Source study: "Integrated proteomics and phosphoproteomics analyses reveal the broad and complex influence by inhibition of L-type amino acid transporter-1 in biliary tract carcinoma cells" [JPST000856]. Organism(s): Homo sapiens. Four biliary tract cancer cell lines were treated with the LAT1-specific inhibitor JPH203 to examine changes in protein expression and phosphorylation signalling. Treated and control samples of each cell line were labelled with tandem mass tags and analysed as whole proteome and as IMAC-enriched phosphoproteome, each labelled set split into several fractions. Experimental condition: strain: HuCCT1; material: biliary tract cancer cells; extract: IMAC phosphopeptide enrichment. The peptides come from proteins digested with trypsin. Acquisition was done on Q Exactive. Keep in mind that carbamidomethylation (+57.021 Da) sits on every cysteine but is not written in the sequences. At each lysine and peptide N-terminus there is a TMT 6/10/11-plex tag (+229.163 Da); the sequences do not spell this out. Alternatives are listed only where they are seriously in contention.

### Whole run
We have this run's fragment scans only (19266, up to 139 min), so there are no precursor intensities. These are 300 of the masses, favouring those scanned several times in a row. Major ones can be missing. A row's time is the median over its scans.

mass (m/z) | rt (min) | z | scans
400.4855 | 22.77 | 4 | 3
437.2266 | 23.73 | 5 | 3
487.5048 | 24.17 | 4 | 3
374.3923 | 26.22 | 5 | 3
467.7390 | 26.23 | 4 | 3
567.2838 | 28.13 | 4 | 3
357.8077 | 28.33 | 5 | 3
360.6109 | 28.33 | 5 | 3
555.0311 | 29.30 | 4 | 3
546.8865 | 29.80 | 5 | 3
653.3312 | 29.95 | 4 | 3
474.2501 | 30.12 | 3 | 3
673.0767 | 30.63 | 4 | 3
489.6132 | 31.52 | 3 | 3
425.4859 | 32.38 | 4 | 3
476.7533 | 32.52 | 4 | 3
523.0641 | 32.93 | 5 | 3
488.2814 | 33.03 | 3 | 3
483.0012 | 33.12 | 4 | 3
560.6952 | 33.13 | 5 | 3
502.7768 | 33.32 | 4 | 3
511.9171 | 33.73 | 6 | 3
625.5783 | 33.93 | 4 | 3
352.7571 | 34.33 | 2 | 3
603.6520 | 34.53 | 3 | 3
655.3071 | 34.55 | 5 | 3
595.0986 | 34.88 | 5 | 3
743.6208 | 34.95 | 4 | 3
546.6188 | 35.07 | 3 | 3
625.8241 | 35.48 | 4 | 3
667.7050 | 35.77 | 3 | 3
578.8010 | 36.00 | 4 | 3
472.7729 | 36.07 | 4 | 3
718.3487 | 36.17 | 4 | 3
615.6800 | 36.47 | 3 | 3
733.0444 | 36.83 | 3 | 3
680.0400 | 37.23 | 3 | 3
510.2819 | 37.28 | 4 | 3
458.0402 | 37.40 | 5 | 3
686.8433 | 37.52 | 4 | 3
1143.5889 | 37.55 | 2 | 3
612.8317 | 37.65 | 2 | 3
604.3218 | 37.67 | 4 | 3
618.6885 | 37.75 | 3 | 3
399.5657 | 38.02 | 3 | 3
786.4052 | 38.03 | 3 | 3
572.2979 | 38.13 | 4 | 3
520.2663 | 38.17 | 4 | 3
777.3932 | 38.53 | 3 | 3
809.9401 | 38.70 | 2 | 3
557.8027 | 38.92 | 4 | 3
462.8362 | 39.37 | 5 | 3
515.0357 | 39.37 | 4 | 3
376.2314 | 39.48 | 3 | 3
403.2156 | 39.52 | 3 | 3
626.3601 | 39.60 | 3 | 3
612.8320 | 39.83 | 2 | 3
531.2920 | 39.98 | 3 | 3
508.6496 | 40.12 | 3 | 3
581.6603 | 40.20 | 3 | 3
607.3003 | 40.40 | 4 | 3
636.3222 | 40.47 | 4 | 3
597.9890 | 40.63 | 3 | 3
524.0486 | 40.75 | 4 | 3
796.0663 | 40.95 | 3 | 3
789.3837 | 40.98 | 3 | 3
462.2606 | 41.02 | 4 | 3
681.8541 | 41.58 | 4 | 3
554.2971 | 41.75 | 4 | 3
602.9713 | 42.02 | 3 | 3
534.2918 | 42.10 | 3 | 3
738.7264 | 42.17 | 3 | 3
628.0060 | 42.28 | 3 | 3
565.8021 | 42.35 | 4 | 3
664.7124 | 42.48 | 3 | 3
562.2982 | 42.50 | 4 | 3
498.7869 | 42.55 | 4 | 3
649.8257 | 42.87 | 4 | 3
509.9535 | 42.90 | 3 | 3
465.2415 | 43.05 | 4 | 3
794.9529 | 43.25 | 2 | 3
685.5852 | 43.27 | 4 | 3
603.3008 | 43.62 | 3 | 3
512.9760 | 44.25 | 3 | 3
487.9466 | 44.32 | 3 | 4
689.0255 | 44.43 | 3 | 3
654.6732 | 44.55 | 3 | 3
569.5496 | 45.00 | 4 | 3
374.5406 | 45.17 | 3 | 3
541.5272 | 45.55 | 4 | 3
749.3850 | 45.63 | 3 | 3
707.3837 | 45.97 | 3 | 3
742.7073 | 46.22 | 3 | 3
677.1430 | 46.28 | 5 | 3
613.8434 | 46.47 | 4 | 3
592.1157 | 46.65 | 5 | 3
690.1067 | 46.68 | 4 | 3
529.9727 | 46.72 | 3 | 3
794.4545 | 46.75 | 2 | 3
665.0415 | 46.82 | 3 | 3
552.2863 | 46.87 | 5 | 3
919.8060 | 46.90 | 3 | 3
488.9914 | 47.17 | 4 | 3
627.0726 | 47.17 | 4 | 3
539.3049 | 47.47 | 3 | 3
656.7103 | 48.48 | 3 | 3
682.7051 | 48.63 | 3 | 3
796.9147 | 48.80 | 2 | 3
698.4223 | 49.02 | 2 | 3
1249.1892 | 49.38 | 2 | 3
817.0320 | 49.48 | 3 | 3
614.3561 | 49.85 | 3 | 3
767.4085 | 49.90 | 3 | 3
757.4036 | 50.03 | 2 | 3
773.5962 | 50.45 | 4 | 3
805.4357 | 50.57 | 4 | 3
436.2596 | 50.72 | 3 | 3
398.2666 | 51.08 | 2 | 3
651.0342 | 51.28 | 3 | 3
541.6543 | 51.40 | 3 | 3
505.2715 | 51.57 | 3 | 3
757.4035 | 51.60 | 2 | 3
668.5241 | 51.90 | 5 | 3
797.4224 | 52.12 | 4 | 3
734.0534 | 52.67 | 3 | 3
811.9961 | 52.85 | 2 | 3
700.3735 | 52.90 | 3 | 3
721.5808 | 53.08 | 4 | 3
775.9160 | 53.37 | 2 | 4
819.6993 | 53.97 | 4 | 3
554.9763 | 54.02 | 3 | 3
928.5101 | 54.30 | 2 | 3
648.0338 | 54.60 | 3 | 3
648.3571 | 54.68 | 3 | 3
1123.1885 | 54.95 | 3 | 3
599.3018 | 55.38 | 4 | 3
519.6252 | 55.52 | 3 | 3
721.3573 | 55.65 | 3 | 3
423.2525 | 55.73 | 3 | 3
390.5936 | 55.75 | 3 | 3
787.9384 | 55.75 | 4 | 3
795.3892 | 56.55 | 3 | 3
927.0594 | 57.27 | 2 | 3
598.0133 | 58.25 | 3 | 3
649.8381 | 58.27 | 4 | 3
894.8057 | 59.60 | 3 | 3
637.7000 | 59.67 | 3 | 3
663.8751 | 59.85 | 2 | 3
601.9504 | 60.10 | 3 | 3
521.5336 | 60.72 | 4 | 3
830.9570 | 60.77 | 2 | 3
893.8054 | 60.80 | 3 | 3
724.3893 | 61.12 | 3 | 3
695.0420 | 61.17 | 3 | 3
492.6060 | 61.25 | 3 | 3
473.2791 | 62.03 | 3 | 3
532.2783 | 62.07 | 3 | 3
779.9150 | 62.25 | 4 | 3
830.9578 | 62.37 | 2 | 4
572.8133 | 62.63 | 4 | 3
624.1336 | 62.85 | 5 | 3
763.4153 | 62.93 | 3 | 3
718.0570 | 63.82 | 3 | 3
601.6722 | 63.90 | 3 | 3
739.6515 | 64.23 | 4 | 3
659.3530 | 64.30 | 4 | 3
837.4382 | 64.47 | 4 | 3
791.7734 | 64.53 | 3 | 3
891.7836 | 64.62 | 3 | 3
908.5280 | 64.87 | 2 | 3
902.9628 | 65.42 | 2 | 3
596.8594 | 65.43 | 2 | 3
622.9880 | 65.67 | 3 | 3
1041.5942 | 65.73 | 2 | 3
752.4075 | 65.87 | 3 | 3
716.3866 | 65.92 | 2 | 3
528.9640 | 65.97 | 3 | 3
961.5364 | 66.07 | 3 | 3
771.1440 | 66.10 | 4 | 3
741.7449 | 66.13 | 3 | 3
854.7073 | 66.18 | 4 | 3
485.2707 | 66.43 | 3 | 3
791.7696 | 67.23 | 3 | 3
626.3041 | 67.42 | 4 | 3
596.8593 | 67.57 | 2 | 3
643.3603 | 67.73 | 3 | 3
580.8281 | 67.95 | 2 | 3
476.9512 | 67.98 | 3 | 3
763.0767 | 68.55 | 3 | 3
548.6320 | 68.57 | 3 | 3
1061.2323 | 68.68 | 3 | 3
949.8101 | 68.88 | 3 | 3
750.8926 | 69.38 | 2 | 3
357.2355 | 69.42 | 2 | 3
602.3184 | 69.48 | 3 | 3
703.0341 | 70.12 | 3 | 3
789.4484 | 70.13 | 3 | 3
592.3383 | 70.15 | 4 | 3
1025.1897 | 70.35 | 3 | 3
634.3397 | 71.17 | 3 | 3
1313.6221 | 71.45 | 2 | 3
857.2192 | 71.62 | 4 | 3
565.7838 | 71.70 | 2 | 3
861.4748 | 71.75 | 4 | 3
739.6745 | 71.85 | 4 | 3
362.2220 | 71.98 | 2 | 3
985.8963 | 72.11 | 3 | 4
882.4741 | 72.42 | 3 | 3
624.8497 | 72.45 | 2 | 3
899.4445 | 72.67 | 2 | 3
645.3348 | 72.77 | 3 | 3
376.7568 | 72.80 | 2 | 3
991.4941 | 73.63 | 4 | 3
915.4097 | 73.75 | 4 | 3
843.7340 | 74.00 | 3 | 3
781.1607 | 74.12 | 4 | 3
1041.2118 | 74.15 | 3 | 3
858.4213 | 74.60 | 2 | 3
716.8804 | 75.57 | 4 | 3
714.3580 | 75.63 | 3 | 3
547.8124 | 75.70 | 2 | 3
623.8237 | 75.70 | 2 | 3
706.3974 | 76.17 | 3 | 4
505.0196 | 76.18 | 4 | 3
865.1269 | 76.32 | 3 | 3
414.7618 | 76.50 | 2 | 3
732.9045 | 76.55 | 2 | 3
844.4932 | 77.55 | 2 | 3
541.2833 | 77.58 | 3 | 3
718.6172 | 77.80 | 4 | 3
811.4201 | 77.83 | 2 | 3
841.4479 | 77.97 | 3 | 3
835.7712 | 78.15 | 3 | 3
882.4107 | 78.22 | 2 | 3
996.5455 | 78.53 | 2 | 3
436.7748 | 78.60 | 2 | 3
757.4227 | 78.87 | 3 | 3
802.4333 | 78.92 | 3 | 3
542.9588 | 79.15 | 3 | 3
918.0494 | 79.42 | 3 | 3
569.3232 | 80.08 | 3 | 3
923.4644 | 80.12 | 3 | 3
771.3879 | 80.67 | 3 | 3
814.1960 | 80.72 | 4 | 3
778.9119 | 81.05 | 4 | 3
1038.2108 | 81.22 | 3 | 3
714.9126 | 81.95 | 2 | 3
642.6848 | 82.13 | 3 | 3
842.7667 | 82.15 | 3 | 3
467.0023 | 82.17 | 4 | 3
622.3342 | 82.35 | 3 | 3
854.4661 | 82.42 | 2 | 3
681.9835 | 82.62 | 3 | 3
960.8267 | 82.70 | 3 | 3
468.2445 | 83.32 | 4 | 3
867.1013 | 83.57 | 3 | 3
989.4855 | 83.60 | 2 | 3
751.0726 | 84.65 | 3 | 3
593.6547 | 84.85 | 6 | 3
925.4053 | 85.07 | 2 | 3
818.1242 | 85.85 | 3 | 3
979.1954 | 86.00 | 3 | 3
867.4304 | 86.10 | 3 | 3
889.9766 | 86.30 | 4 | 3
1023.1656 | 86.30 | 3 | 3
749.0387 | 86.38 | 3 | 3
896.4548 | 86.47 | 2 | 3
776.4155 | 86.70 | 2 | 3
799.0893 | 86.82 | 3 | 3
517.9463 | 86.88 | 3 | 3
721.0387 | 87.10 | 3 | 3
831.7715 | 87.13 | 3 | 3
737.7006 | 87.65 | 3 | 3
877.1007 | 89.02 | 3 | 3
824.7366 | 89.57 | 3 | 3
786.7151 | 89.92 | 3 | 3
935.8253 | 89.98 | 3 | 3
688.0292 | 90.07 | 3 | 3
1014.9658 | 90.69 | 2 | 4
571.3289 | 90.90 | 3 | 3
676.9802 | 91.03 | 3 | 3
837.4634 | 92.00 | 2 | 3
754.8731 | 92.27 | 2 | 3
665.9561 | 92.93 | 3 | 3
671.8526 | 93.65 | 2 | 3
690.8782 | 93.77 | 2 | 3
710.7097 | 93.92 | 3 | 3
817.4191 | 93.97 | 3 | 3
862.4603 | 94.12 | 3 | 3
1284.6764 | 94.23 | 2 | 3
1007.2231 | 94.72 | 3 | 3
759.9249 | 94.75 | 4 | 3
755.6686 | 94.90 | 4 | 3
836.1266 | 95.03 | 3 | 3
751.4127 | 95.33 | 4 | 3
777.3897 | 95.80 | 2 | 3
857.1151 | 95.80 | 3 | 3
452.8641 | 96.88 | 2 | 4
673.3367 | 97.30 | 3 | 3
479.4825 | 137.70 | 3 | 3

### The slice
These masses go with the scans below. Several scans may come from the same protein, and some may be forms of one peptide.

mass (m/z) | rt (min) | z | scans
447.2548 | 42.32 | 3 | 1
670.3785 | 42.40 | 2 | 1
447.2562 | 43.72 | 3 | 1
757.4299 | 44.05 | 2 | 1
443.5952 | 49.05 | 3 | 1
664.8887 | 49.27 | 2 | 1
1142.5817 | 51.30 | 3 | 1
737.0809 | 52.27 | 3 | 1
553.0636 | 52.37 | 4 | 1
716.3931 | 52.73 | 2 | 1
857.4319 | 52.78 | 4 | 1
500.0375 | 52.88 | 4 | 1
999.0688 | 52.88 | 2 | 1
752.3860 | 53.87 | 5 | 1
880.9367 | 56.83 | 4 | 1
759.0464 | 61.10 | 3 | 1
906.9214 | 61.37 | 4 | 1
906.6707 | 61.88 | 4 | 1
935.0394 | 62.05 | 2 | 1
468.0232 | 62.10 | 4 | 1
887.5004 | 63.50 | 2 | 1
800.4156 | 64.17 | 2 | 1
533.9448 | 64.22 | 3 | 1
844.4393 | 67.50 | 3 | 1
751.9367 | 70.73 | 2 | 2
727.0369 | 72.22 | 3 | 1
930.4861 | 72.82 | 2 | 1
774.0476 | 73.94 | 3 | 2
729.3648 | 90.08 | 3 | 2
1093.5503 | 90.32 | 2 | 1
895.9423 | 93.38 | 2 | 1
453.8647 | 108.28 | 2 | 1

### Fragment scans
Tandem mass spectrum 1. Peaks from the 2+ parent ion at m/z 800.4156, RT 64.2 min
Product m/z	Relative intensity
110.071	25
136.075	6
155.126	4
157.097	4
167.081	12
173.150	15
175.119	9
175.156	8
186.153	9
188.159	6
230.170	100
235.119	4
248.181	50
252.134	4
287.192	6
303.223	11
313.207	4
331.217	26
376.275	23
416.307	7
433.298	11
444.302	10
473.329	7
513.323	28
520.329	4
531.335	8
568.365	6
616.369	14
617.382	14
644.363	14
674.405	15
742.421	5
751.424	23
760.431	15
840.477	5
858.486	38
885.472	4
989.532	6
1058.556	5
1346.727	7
Peptide: TLS[Phospho]MPSGPSGK
Probability correct: 99%
Runners-up: none
Matched peaks:
y1	376.275
y2	433.298
y3	520.329
y4	617.382
y5	674.405
y7	858.486
y8	989.532
b1	331.217
b2	444.302
y7-H2O	840.477
y9-H3PO4	1058.556
b3-H3PO4	513.323
b4-H3PO4	644.363
b7-H3PO4	885.472
a1	303.223
a2	416.307
p-H3PO4 2+	751.424
intact tag	230.170

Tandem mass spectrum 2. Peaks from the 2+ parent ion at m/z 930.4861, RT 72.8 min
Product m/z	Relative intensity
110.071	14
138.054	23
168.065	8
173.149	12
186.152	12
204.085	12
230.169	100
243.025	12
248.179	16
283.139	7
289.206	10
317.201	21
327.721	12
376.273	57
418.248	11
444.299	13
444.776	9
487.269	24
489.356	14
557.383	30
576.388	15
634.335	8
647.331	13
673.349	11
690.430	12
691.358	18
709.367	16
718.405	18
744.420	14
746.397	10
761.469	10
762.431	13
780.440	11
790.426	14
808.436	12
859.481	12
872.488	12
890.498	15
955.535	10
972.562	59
Peptide: STS[Phospho]FGVPNANSIK
Probability correct: 98%
Runners-up: none
Matched peaks:
y1	376.273
y2	489.356
y3	576.388
y4	690.430
y5	761.469
y7	972.562
b1	317.201
b2	418.248
y7-NH3	955.535
b3-H3PO4	487.269
b4-H3PO4	634.335
b5-H3PO4	691.358
b6-H3PO4	790.426
a1	289.206
internal-PNA	283.139
intact tag	230.169

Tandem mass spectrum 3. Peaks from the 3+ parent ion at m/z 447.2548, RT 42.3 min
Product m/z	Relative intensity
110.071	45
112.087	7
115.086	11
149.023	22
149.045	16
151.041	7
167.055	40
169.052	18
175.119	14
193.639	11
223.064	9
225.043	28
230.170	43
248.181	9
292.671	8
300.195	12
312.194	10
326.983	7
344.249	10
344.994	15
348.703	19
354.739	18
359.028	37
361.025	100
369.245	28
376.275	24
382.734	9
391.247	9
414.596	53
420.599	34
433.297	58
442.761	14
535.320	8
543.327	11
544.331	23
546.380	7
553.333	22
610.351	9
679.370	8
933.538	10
Peptide: RPSGS[Phospho]LGK
Probability correct: 85%
Runners-up: RPS[Phospho]GSLGK, 15%
Matched peaks (top candidate):
y1	376.275
y2	433.297
y3	546.380
b1 2+	193.639
b3-NH3	553.333
b4-NH3	610.351
b5-H3PO4 2+	348.703
p-H3PO4 3+	414.596
Imm-R-NH3	112.087
intact tag	230.170

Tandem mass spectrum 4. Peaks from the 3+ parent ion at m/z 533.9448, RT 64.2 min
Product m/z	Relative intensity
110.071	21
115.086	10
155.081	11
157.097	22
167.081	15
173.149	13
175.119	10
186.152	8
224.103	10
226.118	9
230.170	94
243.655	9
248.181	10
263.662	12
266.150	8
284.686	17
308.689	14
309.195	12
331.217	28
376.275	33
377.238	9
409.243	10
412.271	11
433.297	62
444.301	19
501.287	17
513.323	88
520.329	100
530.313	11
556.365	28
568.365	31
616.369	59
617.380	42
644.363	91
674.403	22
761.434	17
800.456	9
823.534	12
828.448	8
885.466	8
The same neutral mass as scan 1, in a different charge state and at about the same time. The peaks in common include scan 1's b1, b2, y1, y2, y3, y4 and y5.
Peptide: TLS[Phospho]MPSGPSGK
Probability correct: 99%
Runners-up: none
Matched peaks:
y1	376.275
y2	433.297
y3	520.329
y4	617.380
y4 2+	309.195
y5	674.403
y6	761.434
b1	331.217
b2	444.301
b3-H3PO4	513.323
b4-H3PO4	644.363
b6-H3PO4	828.448
b7-H3PO4	885.466
p-H3PO4 3+	501.287
internal-GP	155.081
intact tag	230.170

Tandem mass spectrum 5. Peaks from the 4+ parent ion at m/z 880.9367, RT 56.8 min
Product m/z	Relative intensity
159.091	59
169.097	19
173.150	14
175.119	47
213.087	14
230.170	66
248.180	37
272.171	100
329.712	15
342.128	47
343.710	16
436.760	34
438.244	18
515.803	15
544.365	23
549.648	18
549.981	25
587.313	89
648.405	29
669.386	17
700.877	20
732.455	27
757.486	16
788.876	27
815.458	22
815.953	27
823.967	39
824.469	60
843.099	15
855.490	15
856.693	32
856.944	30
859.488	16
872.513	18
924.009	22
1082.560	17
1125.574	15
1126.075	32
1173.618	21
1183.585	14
Peptide: RQATVSWDSGGSDEAPPKPSRPGYPS[Phospho]PR
Probability correct: 90%
Runners-up: none
Matched peaks:
y1	175.119
y2	272.171
b4 2+	343.710
b6	872.513
b6 2+	436.760
b8	1173.618
b8 2+	587.313
b13 2+	788.876
y4-H3PO4	438.244
y13-H3PO4 2+	823.967
y14-H3PO4 2+	859.488
y15-H3PO4 2+	924.009
y20-H3PO4 2+	1125.574
b4-NH3	669.386
b6-NH3	855.490
internal-AP	169.097
Imm-W	159.091
intact tag	230.170
y13-H3PO4 2+ iso1	824.469
y20-H3PO4 2+ iso1	1126.075

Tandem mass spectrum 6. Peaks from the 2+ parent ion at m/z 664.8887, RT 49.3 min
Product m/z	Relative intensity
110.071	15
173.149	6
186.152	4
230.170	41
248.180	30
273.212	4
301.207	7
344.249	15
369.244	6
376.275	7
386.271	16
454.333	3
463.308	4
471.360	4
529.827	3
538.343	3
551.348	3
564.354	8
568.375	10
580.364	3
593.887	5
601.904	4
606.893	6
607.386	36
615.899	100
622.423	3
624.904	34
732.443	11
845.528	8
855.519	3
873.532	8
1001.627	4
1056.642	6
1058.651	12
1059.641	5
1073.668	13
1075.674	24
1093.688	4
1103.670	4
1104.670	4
Peptide: RIS[Phospho]VTSK
Probability correct: 90%
Runners-up: RLS[Phospho]VTSK, 10%
Matched peaks (top candidate):
y1	376.275
y2	463.308
y3	564.354
b1	386.271
y5-H3PO4	732.443
y6-H3PO4	845.528
b3-H3PO4	568.375
b6-H3PO4	855.519
a2	471.360
p-H3PO4 2+	615.899
intact tag	230.170

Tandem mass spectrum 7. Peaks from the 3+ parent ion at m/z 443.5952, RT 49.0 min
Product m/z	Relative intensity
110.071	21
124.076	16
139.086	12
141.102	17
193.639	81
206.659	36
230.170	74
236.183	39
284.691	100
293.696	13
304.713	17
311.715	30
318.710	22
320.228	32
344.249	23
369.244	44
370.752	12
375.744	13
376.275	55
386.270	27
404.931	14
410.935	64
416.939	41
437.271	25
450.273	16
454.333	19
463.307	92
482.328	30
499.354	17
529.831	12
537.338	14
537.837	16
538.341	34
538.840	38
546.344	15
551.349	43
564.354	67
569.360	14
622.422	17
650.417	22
Same neutral mass as scan 6, in a different charge state and at about the same time. Recurring here: scan 6's b1, y1, y2 and y3.
Peptide: RIS[Phospho]VTSK
Probability correct: 90%
Runners-up: RLS[Phospho]VTSK, 10%
Matched peaks (top candidate):
y1	376.275
y2	463.307
y3	564.354
b1	386.270
b1 2+	193.639
b2	499.354
y3-H2O	546.344
b2-NH3	482.328
b3-H3PO4 2+	284.691
p-H3PO4 3+	410.935
intact tag	230.170

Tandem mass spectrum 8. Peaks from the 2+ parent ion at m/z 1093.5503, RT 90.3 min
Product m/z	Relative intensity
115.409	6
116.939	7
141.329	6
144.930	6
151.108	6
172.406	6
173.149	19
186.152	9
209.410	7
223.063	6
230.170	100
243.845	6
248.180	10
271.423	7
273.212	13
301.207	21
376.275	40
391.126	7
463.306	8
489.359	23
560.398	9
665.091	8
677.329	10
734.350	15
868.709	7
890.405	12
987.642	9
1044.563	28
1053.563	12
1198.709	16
Peptide: SSGSEGSS[Phospho]PNWLQALK
Probability correct: 80%
Runners-up: SSGSEGS[Phospho]SPNWLQALK, 10%
Matched peaks (top candidate):
y1	376.275
y2	489.359
y3	560.398
y8	1198.709
b5	677.329
b6	734.350
b8-H3PO4	890.405
p-H3PO4 2+	1044.563
intact tag	230.170

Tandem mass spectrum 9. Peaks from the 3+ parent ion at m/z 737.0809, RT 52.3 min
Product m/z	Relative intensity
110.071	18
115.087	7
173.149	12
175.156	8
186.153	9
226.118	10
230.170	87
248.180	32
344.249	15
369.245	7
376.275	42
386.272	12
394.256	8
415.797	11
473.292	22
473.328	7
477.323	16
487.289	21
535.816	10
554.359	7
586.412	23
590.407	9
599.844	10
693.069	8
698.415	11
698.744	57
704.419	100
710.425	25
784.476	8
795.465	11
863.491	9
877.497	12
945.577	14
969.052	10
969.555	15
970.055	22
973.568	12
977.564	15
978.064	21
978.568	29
Peptide: RLQGQLQGGS[Phospho]REITK
Probability correct: 90%
Runners-up: none
Matched peaks:
y1	376.275
y2	477.323
y3	590.407
b1	386.272
y14-H3PO4 2+	863.491
b5-NH3	795.465
p-H3PO4 3+	704.419
intact tag	230.170

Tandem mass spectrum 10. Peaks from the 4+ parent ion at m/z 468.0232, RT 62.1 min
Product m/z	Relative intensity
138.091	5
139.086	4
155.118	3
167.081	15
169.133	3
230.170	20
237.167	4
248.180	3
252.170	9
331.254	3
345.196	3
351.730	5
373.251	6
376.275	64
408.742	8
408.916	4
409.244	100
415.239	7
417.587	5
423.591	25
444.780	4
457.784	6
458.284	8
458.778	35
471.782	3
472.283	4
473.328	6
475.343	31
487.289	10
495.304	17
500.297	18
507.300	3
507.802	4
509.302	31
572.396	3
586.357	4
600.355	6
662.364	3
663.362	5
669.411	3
Peptide: DKDVTLS[Phospho]PVK
Probability correct: 80%
Runners-up: DKDVT[Phospho]LSPVK, 15%
Matched peaks (top candidate):
y1	376.275
y2	475.343
y3	572.396
b1	345.196
b2 2+	351.730
b3 2+	409.244
b4 2+	458.778
b5 2+	509.302
b5-H2O 2+	500.297
b7-H3PO4 2+	600.355
intact tag	230.170

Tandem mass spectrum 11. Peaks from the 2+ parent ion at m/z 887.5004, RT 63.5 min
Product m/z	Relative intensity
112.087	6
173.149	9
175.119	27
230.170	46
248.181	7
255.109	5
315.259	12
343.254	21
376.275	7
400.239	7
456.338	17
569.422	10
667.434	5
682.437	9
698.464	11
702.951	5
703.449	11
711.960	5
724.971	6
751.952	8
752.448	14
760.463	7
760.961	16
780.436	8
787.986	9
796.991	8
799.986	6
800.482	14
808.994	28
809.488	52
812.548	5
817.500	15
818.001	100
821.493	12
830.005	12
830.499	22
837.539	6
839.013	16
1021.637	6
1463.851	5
Peptide: LLLERPS[Phospho]PIRDR
Probability correct: 90%
Runners-up: none
Matched peaks:
y1	175.119
b1	343.254
b2	456.338
b3	569.422
b4	698.464
b5-NH3	837.539
a1	315.259
Imm-R-NH3	112.087
intact tag	230.170

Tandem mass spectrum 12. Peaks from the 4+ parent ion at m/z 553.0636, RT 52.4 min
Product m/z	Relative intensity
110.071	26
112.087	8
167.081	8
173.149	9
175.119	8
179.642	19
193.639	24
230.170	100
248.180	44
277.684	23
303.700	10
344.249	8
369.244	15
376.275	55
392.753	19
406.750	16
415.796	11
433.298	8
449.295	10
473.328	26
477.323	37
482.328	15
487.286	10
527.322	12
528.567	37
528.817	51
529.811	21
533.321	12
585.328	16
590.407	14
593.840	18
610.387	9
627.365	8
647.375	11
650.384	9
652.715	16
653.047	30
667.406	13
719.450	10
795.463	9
The same neutral mass as scan 9, in a different charge state and at about the same time. Recurring here: that scan's y1, y2 and y3.
Peptide: RLQGQLQGGS[Phospho]REITK
Probability correct: 99%
Runners-up: none
Matched peaks:
y1	376.275
y2	477.323
y3	590.407
y4	719.450
b1 2+	193.639
b5 2+	406.750
b7 2+	527.322
y8-H3PO4 2+	529.811
y9-H3PO4 2+	593.840
y10-H3PO4 2+	650.384
b2-NH3	482.328
b3-NH3	610.387
b4-NH3	667.406
b5-NH3	795.463
p-H3PO4 4+	528.567
Imm-R-NH3	112.087
intact tag	230.170
p-H3PO4 4+ iso1	528.817

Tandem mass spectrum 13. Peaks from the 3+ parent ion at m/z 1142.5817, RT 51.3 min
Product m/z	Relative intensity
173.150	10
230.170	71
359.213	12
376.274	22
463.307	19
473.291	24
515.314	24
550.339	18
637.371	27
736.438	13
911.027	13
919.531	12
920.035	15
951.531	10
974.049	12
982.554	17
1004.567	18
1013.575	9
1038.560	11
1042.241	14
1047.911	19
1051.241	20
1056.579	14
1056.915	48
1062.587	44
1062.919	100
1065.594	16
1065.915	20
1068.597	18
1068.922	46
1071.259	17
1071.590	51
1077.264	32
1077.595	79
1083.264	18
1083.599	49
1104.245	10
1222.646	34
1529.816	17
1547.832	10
Peptide: ERPVQS[Phospho]LKTSRDTS[Phospho]PSSGSAVSSSK
Probability correct: 30%
Runners-up: ERPVQSLKTS[Phospho]RDTS[Phospho]PSSGSAVSSSK, 20%; ERPVQSLKT[Phospho]SRDTS[Phospho]PSSGSAVSSSK, 15%; ERPVQS[Phospho]LKTSRDTSPS[Phospho]SGSAVSSSK, 5%
Matched peaks (top candidate):
y1	376.274
y2	463.307
y3	550.339
y4	637.371
y5	736.438
y8	951.531
y9	1038.560
y11	1222.646
b1	359.213
b2	515.314
b12-H3PO4 2+	919.531
intact tag	230.170
b12-H3PO4 2+ iso1	920.035

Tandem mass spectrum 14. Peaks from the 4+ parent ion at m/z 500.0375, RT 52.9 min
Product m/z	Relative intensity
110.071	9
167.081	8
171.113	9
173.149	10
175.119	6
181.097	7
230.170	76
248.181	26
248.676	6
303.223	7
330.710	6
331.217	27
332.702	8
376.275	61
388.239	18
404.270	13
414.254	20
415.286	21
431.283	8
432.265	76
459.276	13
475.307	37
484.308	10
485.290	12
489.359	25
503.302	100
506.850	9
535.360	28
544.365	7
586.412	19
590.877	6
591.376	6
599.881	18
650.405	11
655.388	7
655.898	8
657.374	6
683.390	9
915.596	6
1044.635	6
Peptide: TTAPTEGKS[Phospho]PLK
Probability correct: 99%
Runners-up: none
Matched peaks:
y1	376.275
y2	489.359
y3	586.412
b1	331.217
b2	432.265
b3	503.302
y5-H3PO4 2+	506.850
y6-H3PO4 2+	535.360
y7-H3PO4 2+	599.881
y8-H3PO4 2+	650.405
b2-H2O	414.254
b3-H2O	485.290
b5-H2O	683.390
b9-H3PO4 2+	657.374
a1	303.223
a2	404.270
a3	475.307
internal-GK	415.286
intact tag	230.170

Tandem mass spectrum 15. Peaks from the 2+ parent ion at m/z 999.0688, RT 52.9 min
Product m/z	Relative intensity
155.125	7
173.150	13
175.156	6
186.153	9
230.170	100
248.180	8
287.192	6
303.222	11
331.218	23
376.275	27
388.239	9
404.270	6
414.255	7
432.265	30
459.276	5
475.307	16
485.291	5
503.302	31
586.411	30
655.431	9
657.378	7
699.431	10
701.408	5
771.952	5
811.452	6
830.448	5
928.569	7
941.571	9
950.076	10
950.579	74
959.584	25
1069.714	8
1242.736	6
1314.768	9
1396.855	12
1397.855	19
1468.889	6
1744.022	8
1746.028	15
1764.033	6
The same neutral mass as scan 14, in a different charge state and at about the same time. Shared peaks include scan 14's b1, b2, b3, y1 and y3.
Peptide: TTAPTEGKS[Phospho]PLK
Probability correct: 99%
Runners-up: none
Matched peaks:
y1	376.275
y3	586.411
b1	331.218
b2	432.265
b3	503.302
b5	701.408
b6	830.448
y4-H3PO4	655.431
y6-H3PO4	1069.714
y9-H3PO4	1396.855
b2-H2O	414.255
b3-H2O	485.291
b9-H3PO4 2+	657.378
a1	303.222
a2	404.270
a3	475.307
p-H3PO4 2+	950.076
intact tag	230.170
y9-H3PO4 iso1	1397.855

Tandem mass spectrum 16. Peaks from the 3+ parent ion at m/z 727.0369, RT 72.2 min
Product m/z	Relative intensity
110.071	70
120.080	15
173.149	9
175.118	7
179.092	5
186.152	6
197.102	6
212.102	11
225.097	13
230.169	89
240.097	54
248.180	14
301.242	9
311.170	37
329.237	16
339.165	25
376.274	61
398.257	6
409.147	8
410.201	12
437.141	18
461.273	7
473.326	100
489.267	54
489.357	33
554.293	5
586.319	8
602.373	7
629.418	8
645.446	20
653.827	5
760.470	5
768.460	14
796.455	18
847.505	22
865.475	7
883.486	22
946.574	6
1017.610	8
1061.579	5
Peptide: VCPPLSHSES[Phospho]FGVPK
Probability correct: 85%
Runners-up: VCPPLSHS[Phospho]ESFGVPK, 10%
Matched peaks (top candidate):
y1	376.274
y2	473.326
y4	629.418
b1	329.237
b2	489.267
b3	586.319
b5	796.455
b6	883.486
b8 2+	554.293
y8-H3PO4	1061.579
b6-H2O	865.475
a1	301.242
a2	461.273
a5	768.460
internal-SH-CO	197.102
internal-SH	225.097
Imm-H	110.071
Imm-F	120.080
intact tag	230.169

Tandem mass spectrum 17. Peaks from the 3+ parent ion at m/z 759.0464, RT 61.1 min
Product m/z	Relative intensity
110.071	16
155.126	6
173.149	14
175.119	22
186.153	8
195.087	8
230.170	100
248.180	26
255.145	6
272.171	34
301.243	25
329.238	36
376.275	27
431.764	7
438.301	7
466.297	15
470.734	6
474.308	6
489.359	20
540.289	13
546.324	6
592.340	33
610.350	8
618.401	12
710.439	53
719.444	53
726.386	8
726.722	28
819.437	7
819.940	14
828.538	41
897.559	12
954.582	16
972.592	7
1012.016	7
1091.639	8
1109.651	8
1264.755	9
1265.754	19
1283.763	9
Peptide: KMGSIFDREDQAS[Phospho]PR
Probability correct: 90%
Runners-up: none
Matched peaks:
y1	175.119
y2	272.171
b4 2+	431.764
b10 2+	819.437
y2-NH3	255.145
y5-H3PO4	540.289
y8-H3PO4 2+	470.734
b7-H2O 2+	610.350
p-H3PO4 3+	726.386
intact tag	230.170

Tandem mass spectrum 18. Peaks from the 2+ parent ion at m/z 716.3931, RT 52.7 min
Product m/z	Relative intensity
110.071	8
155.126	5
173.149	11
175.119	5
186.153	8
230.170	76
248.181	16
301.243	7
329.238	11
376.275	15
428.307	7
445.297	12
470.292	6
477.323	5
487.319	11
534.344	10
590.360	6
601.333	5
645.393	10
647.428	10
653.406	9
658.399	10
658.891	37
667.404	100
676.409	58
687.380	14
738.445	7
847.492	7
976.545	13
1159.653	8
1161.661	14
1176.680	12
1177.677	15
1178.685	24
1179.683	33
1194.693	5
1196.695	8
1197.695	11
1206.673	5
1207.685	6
Peptide: TRMS[Phospho]LGTK
Probability correct: 99%
Runners-up: none
Matched peaks:
y1	376.275
y2	477.323
y3	534.344
y4	647.428
b2	487.319
y6-H3PO4	847.492
b2-NH3	470.292
b3-NH3	601.333
b4-H3PO4	687.380
a3	590.360
p-H3PO4 2+	667.404
intact tag	230.170

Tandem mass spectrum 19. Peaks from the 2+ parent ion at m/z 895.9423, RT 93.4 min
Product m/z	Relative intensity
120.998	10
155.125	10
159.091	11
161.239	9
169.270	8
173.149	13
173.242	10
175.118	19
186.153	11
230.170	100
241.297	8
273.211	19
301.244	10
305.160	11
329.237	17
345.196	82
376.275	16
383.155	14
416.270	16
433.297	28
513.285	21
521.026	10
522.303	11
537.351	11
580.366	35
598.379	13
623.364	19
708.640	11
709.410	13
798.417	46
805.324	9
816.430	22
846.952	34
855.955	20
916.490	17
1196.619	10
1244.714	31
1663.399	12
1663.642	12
Peptide: DVS[Phospho]LGDWEFGK
Probability correct: 99%
Runners-up: none
Matched peaks:
y1	376.275
y2	433.297
y3	580.366
y4	709.410
b1	345.196
b3-H3PO4	513.285
b6-H3PO4	798.417
a2	416.270
p-H3PO4 2+	846.952
Imm-W	159.091
intact tag	230.170

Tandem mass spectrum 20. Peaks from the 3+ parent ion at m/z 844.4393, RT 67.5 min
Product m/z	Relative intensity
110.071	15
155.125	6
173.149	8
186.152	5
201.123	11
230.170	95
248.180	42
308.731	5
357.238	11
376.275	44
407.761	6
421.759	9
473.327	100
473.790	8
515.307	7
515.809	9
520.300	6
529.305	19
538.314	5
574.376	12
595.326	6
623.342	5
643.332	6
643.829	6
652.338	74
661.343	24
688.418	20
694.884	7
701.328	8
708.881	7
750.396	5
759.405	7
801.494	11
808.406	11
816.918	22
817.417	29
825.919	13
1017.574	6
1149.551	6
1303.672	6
Peptide: GKS[Phospho]ESQMDITDINTPK
Probability correct: 98%
Runners-up: none
Matched peaks:
y1	376.275
y2	473.327
y3	574.376
y4	688.418
y5	801.494
y7	1017.574
y9 2+	623.342
b8 2+	701.328
b3-H3PO4 2+	357.238
b4-H3PO4 2+	421.759
b6-H3PO4 2+	529.305
b8-H3PO4	1303.672
b8-H3PO4 2+	652.338
b9-H3PO4 2+	708.881
b10-H3PO4 2+	759.405
b11-H3PO4 2+	816.918
intact tag	230.170
b11-H3PO4 2+ iso1	817.417

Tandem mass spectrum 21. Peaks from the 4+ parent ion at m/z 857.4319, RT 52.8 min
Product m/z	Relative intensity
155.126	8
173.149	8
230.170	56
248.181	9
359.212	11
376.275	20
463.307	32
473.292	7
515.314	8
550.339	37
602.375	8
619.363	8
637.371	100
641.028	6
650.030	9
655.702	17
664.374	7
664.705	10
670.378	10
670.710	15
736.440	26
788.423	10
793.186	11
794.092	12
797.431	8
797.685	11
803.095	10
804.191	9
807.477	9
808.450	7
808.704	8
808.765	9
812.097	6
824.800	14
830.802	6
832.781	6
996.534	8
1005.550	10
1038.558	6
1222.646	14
Peptide: ERPVQS[Phospho]LKTSRDTS[Phospho]PSSGSAVSSSK via the M+1 peak
Probability correct: 20%
Runners-up: ERPVQSLKTS[Phospho]RDTS[Phospho]PSSGSAVSSSK via the M+1 peak, 20%; ERPVQSLKT[Phospho]SRDTS[Phospho]PSSGSAVSSSK via the M+1 peak, 10%; ERPVQSLKTSRDT[Phospho]S[Phospho]PSSGSAVSSSK via the M+1 peak, 10%
Matched peaks (top candidate):
y1	376.275
y2	463.307
y3	550.339
y4	637.371
y5	736.440
y6	807.477
y9	1038.558
y11	1222.646
b1	359.212
b2	515.314
y4-H2O	619.363
intact tag	230.170

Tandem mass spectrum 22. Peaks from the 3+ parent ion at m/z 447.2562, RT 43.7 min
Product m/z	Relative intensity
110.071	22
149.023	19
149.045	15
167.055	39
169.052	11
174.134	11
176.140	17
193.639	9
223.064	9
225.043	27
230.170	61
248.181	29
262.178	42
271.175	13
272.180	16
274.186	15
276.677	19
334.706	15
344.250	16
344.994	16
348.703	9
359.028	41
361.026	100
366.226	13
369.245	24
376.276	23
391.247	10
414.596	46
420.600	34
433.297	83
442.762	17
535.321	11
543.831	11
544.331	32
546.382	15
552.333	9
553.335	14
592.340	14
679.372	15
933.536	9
The same precursor as scan 3. A modification may sit on another residue here, which would move the fragments between the two sites. The peaks in common include scan 3's b1 2+, y1, y2 and y3.
Peptide: RPS[Phospho]GSLGK
Probability correct: 90%
Runners-up: RPSGS[Phospho]LGK, 5%
Matched peaks (top candidate):
y1	376.276
y2	433.297
y3	546.382
b1 2+	193.639
b3-H3PO4 2+	276.677
b5-H3PO4 2+	348.703
p-H3PO4 3+	414.596
intact tag	230.170

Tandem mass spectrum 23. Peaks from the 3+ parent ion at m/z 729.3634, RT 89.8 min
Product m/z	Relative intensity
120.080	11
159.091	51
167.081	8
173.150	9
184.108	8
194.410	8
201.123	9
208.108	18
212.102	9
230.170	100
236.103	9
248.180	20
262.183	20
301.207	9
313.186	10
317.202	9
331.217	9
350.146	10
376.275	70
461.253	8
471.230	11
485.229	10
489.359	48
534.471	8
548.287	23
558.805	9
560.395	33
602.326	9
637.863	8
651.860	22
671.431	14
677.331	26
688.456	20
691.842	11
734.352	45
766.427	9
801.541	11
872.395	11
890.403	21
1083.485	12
Peptide: SSGSEGSS[Phospho]PNWLQALK
Probability correct: 80%
Runners-up: SSGSEGS[Phospho]SPNWLQALK, 10%
Matched peaks (top candidate):
y1	376.275
y2	489.359
y3	560.395
y4	688.456
y5	801.541
b1	317.202
b3	461.253
b4	548.287
b5	677.331
b6	734.352
y4-NH3	671.431
b8-H3PO4	890.403
internal-PN-CO	184.108
internal-PN	212.102
internal-LQA	313.186
Imm-W	159.091
intact tag	230.170

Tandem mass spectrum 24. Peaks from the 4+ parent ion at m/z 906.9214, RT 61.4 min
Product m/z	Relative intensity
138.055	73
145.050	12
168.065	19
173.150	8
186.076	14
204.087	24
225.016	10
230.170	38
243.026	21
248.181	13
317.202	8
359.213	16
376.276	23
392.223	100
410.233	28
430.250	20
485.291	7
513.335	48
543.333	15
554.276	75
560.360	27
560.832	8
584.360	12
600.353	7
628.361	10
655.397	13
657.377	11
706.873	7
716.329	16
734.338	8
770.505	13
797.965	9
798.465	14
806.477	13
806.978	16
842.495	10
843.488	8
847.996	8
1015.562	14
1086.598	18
Peptide: unidentified

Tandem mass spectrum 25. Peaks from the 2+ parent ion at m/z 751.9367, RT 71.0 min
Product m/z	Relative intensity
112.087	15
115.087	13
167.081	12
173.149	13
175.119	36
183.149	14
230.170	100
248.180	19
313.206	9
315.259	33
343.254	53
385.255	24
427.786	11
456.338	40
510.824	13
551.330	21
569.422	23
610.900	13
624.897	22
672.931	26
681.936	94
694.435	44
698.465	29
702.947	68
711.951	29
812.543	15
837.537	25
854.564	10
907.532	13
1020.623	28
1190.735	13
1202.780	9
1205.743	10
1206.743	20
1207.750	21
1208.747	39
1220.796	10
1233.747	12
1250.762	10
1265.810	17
Against scan 11, the neutral mass is about 271.13 Da lighter. The peaks in common include scan 11's b1, b2, b3, b4 and y1.
Peptide: LLLERPS[Phospho]PIR
Probability correct: 99%
Runners-up: none
Matched peaks:
y1	175.119
y3	385.255
b1	343.254
b2	456.338
b3	569.422
b4	698.465
b5	854.564
b5 2+	427.786
y5-H3PO4	551.330
b5-NH3	837.537
b7-H3PO4 2+	510.824
a1	315.259
p-H3PO4 2+	702.947
Imm-R-NH3	112.087
intact tag	230.170

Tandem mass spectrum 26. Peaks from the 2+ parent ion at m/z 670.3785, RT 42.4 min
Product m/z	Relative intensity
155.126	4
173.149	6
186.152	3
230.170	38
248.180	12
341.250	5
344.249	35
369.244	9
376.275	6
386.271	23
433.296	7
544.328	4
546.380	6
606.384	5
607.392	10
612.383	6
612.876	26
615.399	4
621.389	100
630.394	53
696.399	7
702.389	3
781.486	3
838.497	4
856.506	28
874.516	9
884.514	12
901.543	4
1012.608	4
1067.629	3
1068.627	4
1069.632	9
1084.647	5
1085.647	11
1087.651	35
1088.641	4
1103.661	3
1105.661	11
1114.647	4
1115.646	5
The same neutral mass as scan 3, in a different charge state and at about the same time. Recurring here: scan 3's y1, y2 and y3.
Peptide: RPSGS[Phospho]LGK
Probability correct: 85%
Runners-up: RPS[Phospho]GSLGK, 10%
Matched peaks (top candidate):
y1	376.275
y2	433.296
y3	546.380
b1	386.271
y4-H3PO4	615.399
y7-H3PO4	856.506
b5-H3PO4	696.399
p-H3PO4 2+	621.389
intact tag	230.170

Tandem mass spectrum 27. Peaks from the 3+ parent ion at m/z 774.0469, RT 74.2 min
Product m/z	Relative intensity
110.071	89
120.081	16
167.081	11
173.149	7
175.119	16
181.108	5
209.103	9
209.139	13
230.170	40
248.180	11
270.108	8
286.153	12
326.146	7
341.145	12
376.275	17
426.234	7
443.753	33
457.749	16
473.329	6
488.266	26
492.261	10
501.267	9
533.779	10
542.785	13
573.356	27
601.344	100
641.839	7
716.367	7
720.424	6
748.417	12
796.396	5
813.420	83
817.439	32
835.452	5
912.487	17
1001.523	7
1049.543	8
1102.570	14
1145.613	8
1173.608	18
Peptide: GSGGLFS[Phospho]PSTAHVPDGALGQR
Probability correct: 55%
Runners-up: GSGGLFSPS[Phospho]TAHVPDGALGQR, 40%; GSGGLFSPST[Phospho]AHVPDGALGQR, 5%
Matched peaks (top candidate):
y1	175.119
y7	716.367
y8	813.420
y9	912.487
y10	1049.543
b4	488.266
b5	601.344
b6	748.417
y2-NH3	286.153
y8-NH3	796.396
b7-H3PO4	817.439
b9-H3PO4	1001.523
b10-H3PO4	1102.570
b11-H3PO4	1173.608
a5	573.356
a6	720.424
internal-AH-CO	181.108
internal-AH	209.103
internal-PDG	270.108
internal-PDGA	341.145
Imm-H	110.071
Imm-F	120.081
intact tag	230.170

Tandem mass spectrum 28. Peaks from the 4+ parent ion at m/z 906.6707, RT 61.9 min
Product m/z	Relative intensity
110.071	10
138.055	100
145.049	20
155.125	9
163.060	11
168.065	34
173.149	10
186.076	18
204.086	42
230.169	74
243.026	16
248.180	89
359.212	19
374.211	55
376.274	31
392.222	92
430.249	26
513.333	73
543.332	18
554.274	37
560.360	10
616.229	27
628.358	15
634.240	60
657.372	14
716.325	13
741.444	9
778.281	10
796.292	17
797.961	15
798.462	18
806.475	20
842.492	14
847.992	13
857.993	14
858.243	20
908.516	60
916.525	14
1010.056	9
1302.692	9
Peptide: not identified

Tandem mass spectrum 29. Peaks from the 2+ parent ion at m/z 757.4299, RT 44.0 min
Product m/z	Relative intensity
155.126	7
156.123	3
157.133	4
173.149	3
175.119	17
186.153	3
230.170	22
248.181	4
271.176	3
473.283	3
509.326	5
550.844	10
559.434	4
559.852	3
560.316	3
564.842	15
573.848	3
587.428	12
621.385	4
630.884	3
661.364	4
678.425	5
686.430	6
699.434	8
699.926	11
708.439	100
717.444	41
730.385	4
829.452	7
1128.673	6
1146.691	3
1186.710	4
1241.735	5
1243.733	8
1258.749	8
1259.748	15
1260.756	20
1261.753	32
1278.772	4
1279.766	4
Peptide: KVS[Phospho]TSGQIR
Probability correct: 95%
Runners-up: none
Matched peaks:
y1	175.119
y4	473.283
y5	560.316
y6	661.364
b1	587.428
y2-NH3	271.176
y7-H3PO4	730.385
y8-H3PO4	829.452
b7-H3PO4	1128.673
b7-H3PO4 2+	564.842
b8-H3PO4 2+	621.385
a1	559.434
p-H3PO4 2+	708.439
intact tag	230.170

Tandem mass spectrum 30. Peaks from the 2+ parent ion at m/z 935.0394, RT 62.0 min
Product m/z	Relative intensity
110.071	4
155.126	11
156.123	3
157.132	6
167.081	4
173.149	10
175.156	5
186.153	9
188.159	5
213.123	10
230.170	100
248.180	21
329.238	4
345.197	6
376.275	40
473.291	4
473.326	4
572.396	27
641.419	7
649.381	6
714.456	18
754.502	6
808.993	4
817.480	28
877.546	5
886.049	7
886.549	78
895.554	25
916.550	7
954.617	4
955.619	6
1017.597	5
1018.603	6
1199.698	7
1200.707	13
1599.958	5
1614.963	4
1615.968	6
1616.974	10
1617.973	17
Peptide: DKDVTLS[Phospho]PVK
Probability correct: 99%
Runners-up: none
Matched peaks:
y1	376.275
y3	572.396
b1	345.197
b3	817.480
b4	916.550
b5	1017.597
y4-H3PO4	641.419
y5-H3PO4	754.502
y7-H3PO4	954.617
b7-H3PO4	1199.698
p-H3PO4 2+	886.049
intact tag	230.170
b5 iso1	1018.603

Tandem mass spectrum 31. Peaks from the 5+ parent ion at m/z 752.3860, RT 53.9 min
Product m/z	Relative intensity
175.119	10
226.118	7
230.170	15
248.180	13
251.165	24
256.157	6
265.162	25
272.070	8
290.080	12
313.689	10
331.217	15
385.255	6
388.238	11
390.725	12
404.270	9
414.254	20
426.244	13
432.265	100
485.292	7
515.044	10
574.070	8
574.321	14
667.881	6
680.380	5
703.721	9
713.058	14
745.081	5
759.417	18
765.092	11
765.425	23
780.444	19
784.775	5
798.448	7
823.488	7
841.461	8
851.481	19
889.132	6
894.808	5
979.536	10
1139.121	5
Peptide: TTPPPGAQCEVPAS[Phospho]PQRPSRPGALPEQTRPLR
Probability correct: 65%
Runners-up: TTPPPGAQCEVPASPQRPS[Phospho]RPGALPEQTRPLR, 20%
Matched peaks (top candidate):
y1	175.119
y3	385.255
y12 2+	667.881
b1	331.217
b2	432.265
b6	780.444
b7	851.481
b8	979.536
b2-H2O	414.254
a2	404.270
a7	823.488
internal-PGA	226.118
intact tag	230.170

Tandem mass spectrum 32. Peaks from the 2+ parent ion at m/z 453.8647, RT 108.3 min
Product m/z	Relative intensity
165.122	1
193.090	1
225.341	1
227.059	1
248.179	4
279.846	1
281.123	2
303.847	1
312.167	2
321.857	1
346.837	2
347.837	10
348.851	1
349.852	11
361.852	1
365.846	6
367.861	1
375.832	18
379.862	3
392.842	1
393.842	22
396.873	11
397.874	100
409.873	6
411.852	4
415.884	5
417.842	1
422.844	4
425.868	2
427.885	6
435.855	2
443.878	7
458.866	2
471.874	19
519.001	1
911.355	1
Peptide: unassigned

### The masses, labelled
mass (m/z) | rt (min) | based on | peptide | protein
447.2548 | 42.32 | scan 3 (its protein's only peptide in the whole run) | RPSGS[Phospho]LGK (site uncertain) | GPRC5B (rests on one peptide)
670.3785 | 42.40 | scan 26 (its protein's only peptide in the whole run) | RPSGS[Phospho]LGK (site uncertain) | GPRC5B (rests on one peptide)
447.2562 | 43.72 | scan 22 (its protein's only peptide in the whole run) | RPS[Phospho]GSLGK (site uncertain) | GPRC5B (rests on one peptide)
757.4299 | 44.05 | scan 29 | KVS[Phospho]TSGQIR | DGKD (or a close relative)
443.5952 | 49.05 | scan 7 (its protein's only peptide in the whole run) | RIS[Phospho]VTSK | TAB3 (or a close relative) (rests on one peptide)
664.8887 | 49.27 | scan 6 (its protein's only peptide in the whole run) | RIS[Phospho]VTSK | TAB3 (or a close relative) (rests on one peptide)
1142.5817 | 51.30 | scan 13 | ERPVQS[Phospho]LKTSRDTS[Phospho]PSSGSAVSSSK (only a guess) | PPHLN1, if the peptide is right
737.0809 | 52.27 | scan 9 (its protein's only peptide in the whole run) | RLQGQLQGGS[Phospho]REITK | COG5 (rests on one peptide)
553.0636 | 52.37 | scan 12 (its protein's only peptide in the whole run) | RLQGQLQGGS[Phospho]REITK | COG5 (rests on one peptide)
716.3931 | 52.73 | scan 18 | TRMS[Phospho]LGTK | TNKS1BP1
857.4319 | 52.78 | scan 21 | ERPVQS[Phospho]LKTSRDTS[Phospho]PSSGSAVSSSK via the M+1 peak (only a guess) | PPHLN1, if the peptide is right
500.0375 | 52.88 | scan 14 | TTAPTEGKS[Phospho]PLK | RBM15
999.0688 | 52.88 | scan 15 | TTAPTEGKS[Phospho]PLK | RBM15
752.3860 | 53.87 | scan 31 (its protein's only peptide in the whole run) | TTPPPGAQCEVPAS[Phospho]PQRPSRPGALPEQTRPLR (site uncertain) | PAIP1 (rests on one peptide)
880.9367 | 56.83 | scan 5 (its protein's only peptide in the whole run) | RQATVSWDSGGSDEAPPKPSRPGYPS[Phospho]PR | PTK2 (rests on one peptide)
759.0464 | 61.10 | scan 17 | KMGSIFDREDQAS[Phospho]PR | SMTN
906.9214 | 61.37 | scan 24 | unassigned | -
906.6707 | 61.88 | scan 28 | unassigned | -
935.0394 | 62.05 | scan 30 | DKDVTLS[Phospho]PVK | BOD1L1
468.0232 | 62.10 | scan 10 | DKDVTLS[Phospho]PVK (site uncertain) | BOD1L1
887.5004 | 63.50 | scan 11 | LLLERPS[Phospho]PIRDR | RBM15
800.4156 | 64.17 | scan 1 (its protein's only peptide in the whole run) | TLS[Phospho]MPSGPSGK | RIC1 (rests on one peptide)
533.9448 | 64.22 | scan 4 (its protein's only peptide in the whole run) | TLS[Phospho]MPSGPSGK | RIC1 (rests on one peptide)
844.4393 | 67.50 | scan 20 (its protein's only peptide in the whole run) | GKS[Phospho]ESQMDITDINTPK | MME (rests on one peptide)
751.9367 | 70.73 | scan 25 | LLLERPS[Phospho]PIR | RBM15
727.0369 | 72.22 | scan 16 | VCPPLSHSES[Phospho]FGVPK (site uncertain) | DGKD
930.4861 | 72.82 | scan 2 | STS[Phospho]FGVPNANSIK | SMTN
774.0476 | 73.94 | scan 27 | GSGGLFS[Phospho]PSTAHVPDGALGQR (site uncertain) | TNKS1BP1
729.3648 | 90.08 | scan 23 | SSGSEGSS[Phospho]PNWLQALK (site uncertain) | TNKS1BP1
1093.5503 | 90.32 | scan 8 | SSGSEGSS[Phospho]PNWLQALK (site uncertain) | TNKS1BP1
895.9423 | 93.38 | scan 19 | DVS[Phospho]LGDWEFGK | TNKS1BP1
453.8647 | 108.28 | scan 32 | unassigned | -

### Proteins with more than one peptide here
- Scans 2 and 17: 2 peptides of Smoothelin (SMTN, P53814). These scans cover residues 717-731 and 790-802 of its 917 residues.
- Scans 8, 18, 19, 23 and 27: 4 peptides of 182 kDa tankyrase-1-binding protein (TNKS1BP1, Q9C0C2). These scans cover residues 880-890, 1023-1043, 1634-1641 and 1708-1723 of its 1729 residues.
- Scans 11, 14, 15 and 25: 3 peptides of RNA-binding protein 15 (RBM15, Q96T37). These scans cover residues 694-705 and 733-744 of its 977 residues.
- Scans 16 and 29: 2 peptides of Diacylglycerol kinase delta (DGKD, Q16760). These scans cover residues 42-50 and 659-673 of its 1214 residues. 1 of the peptides could also come from a close relative.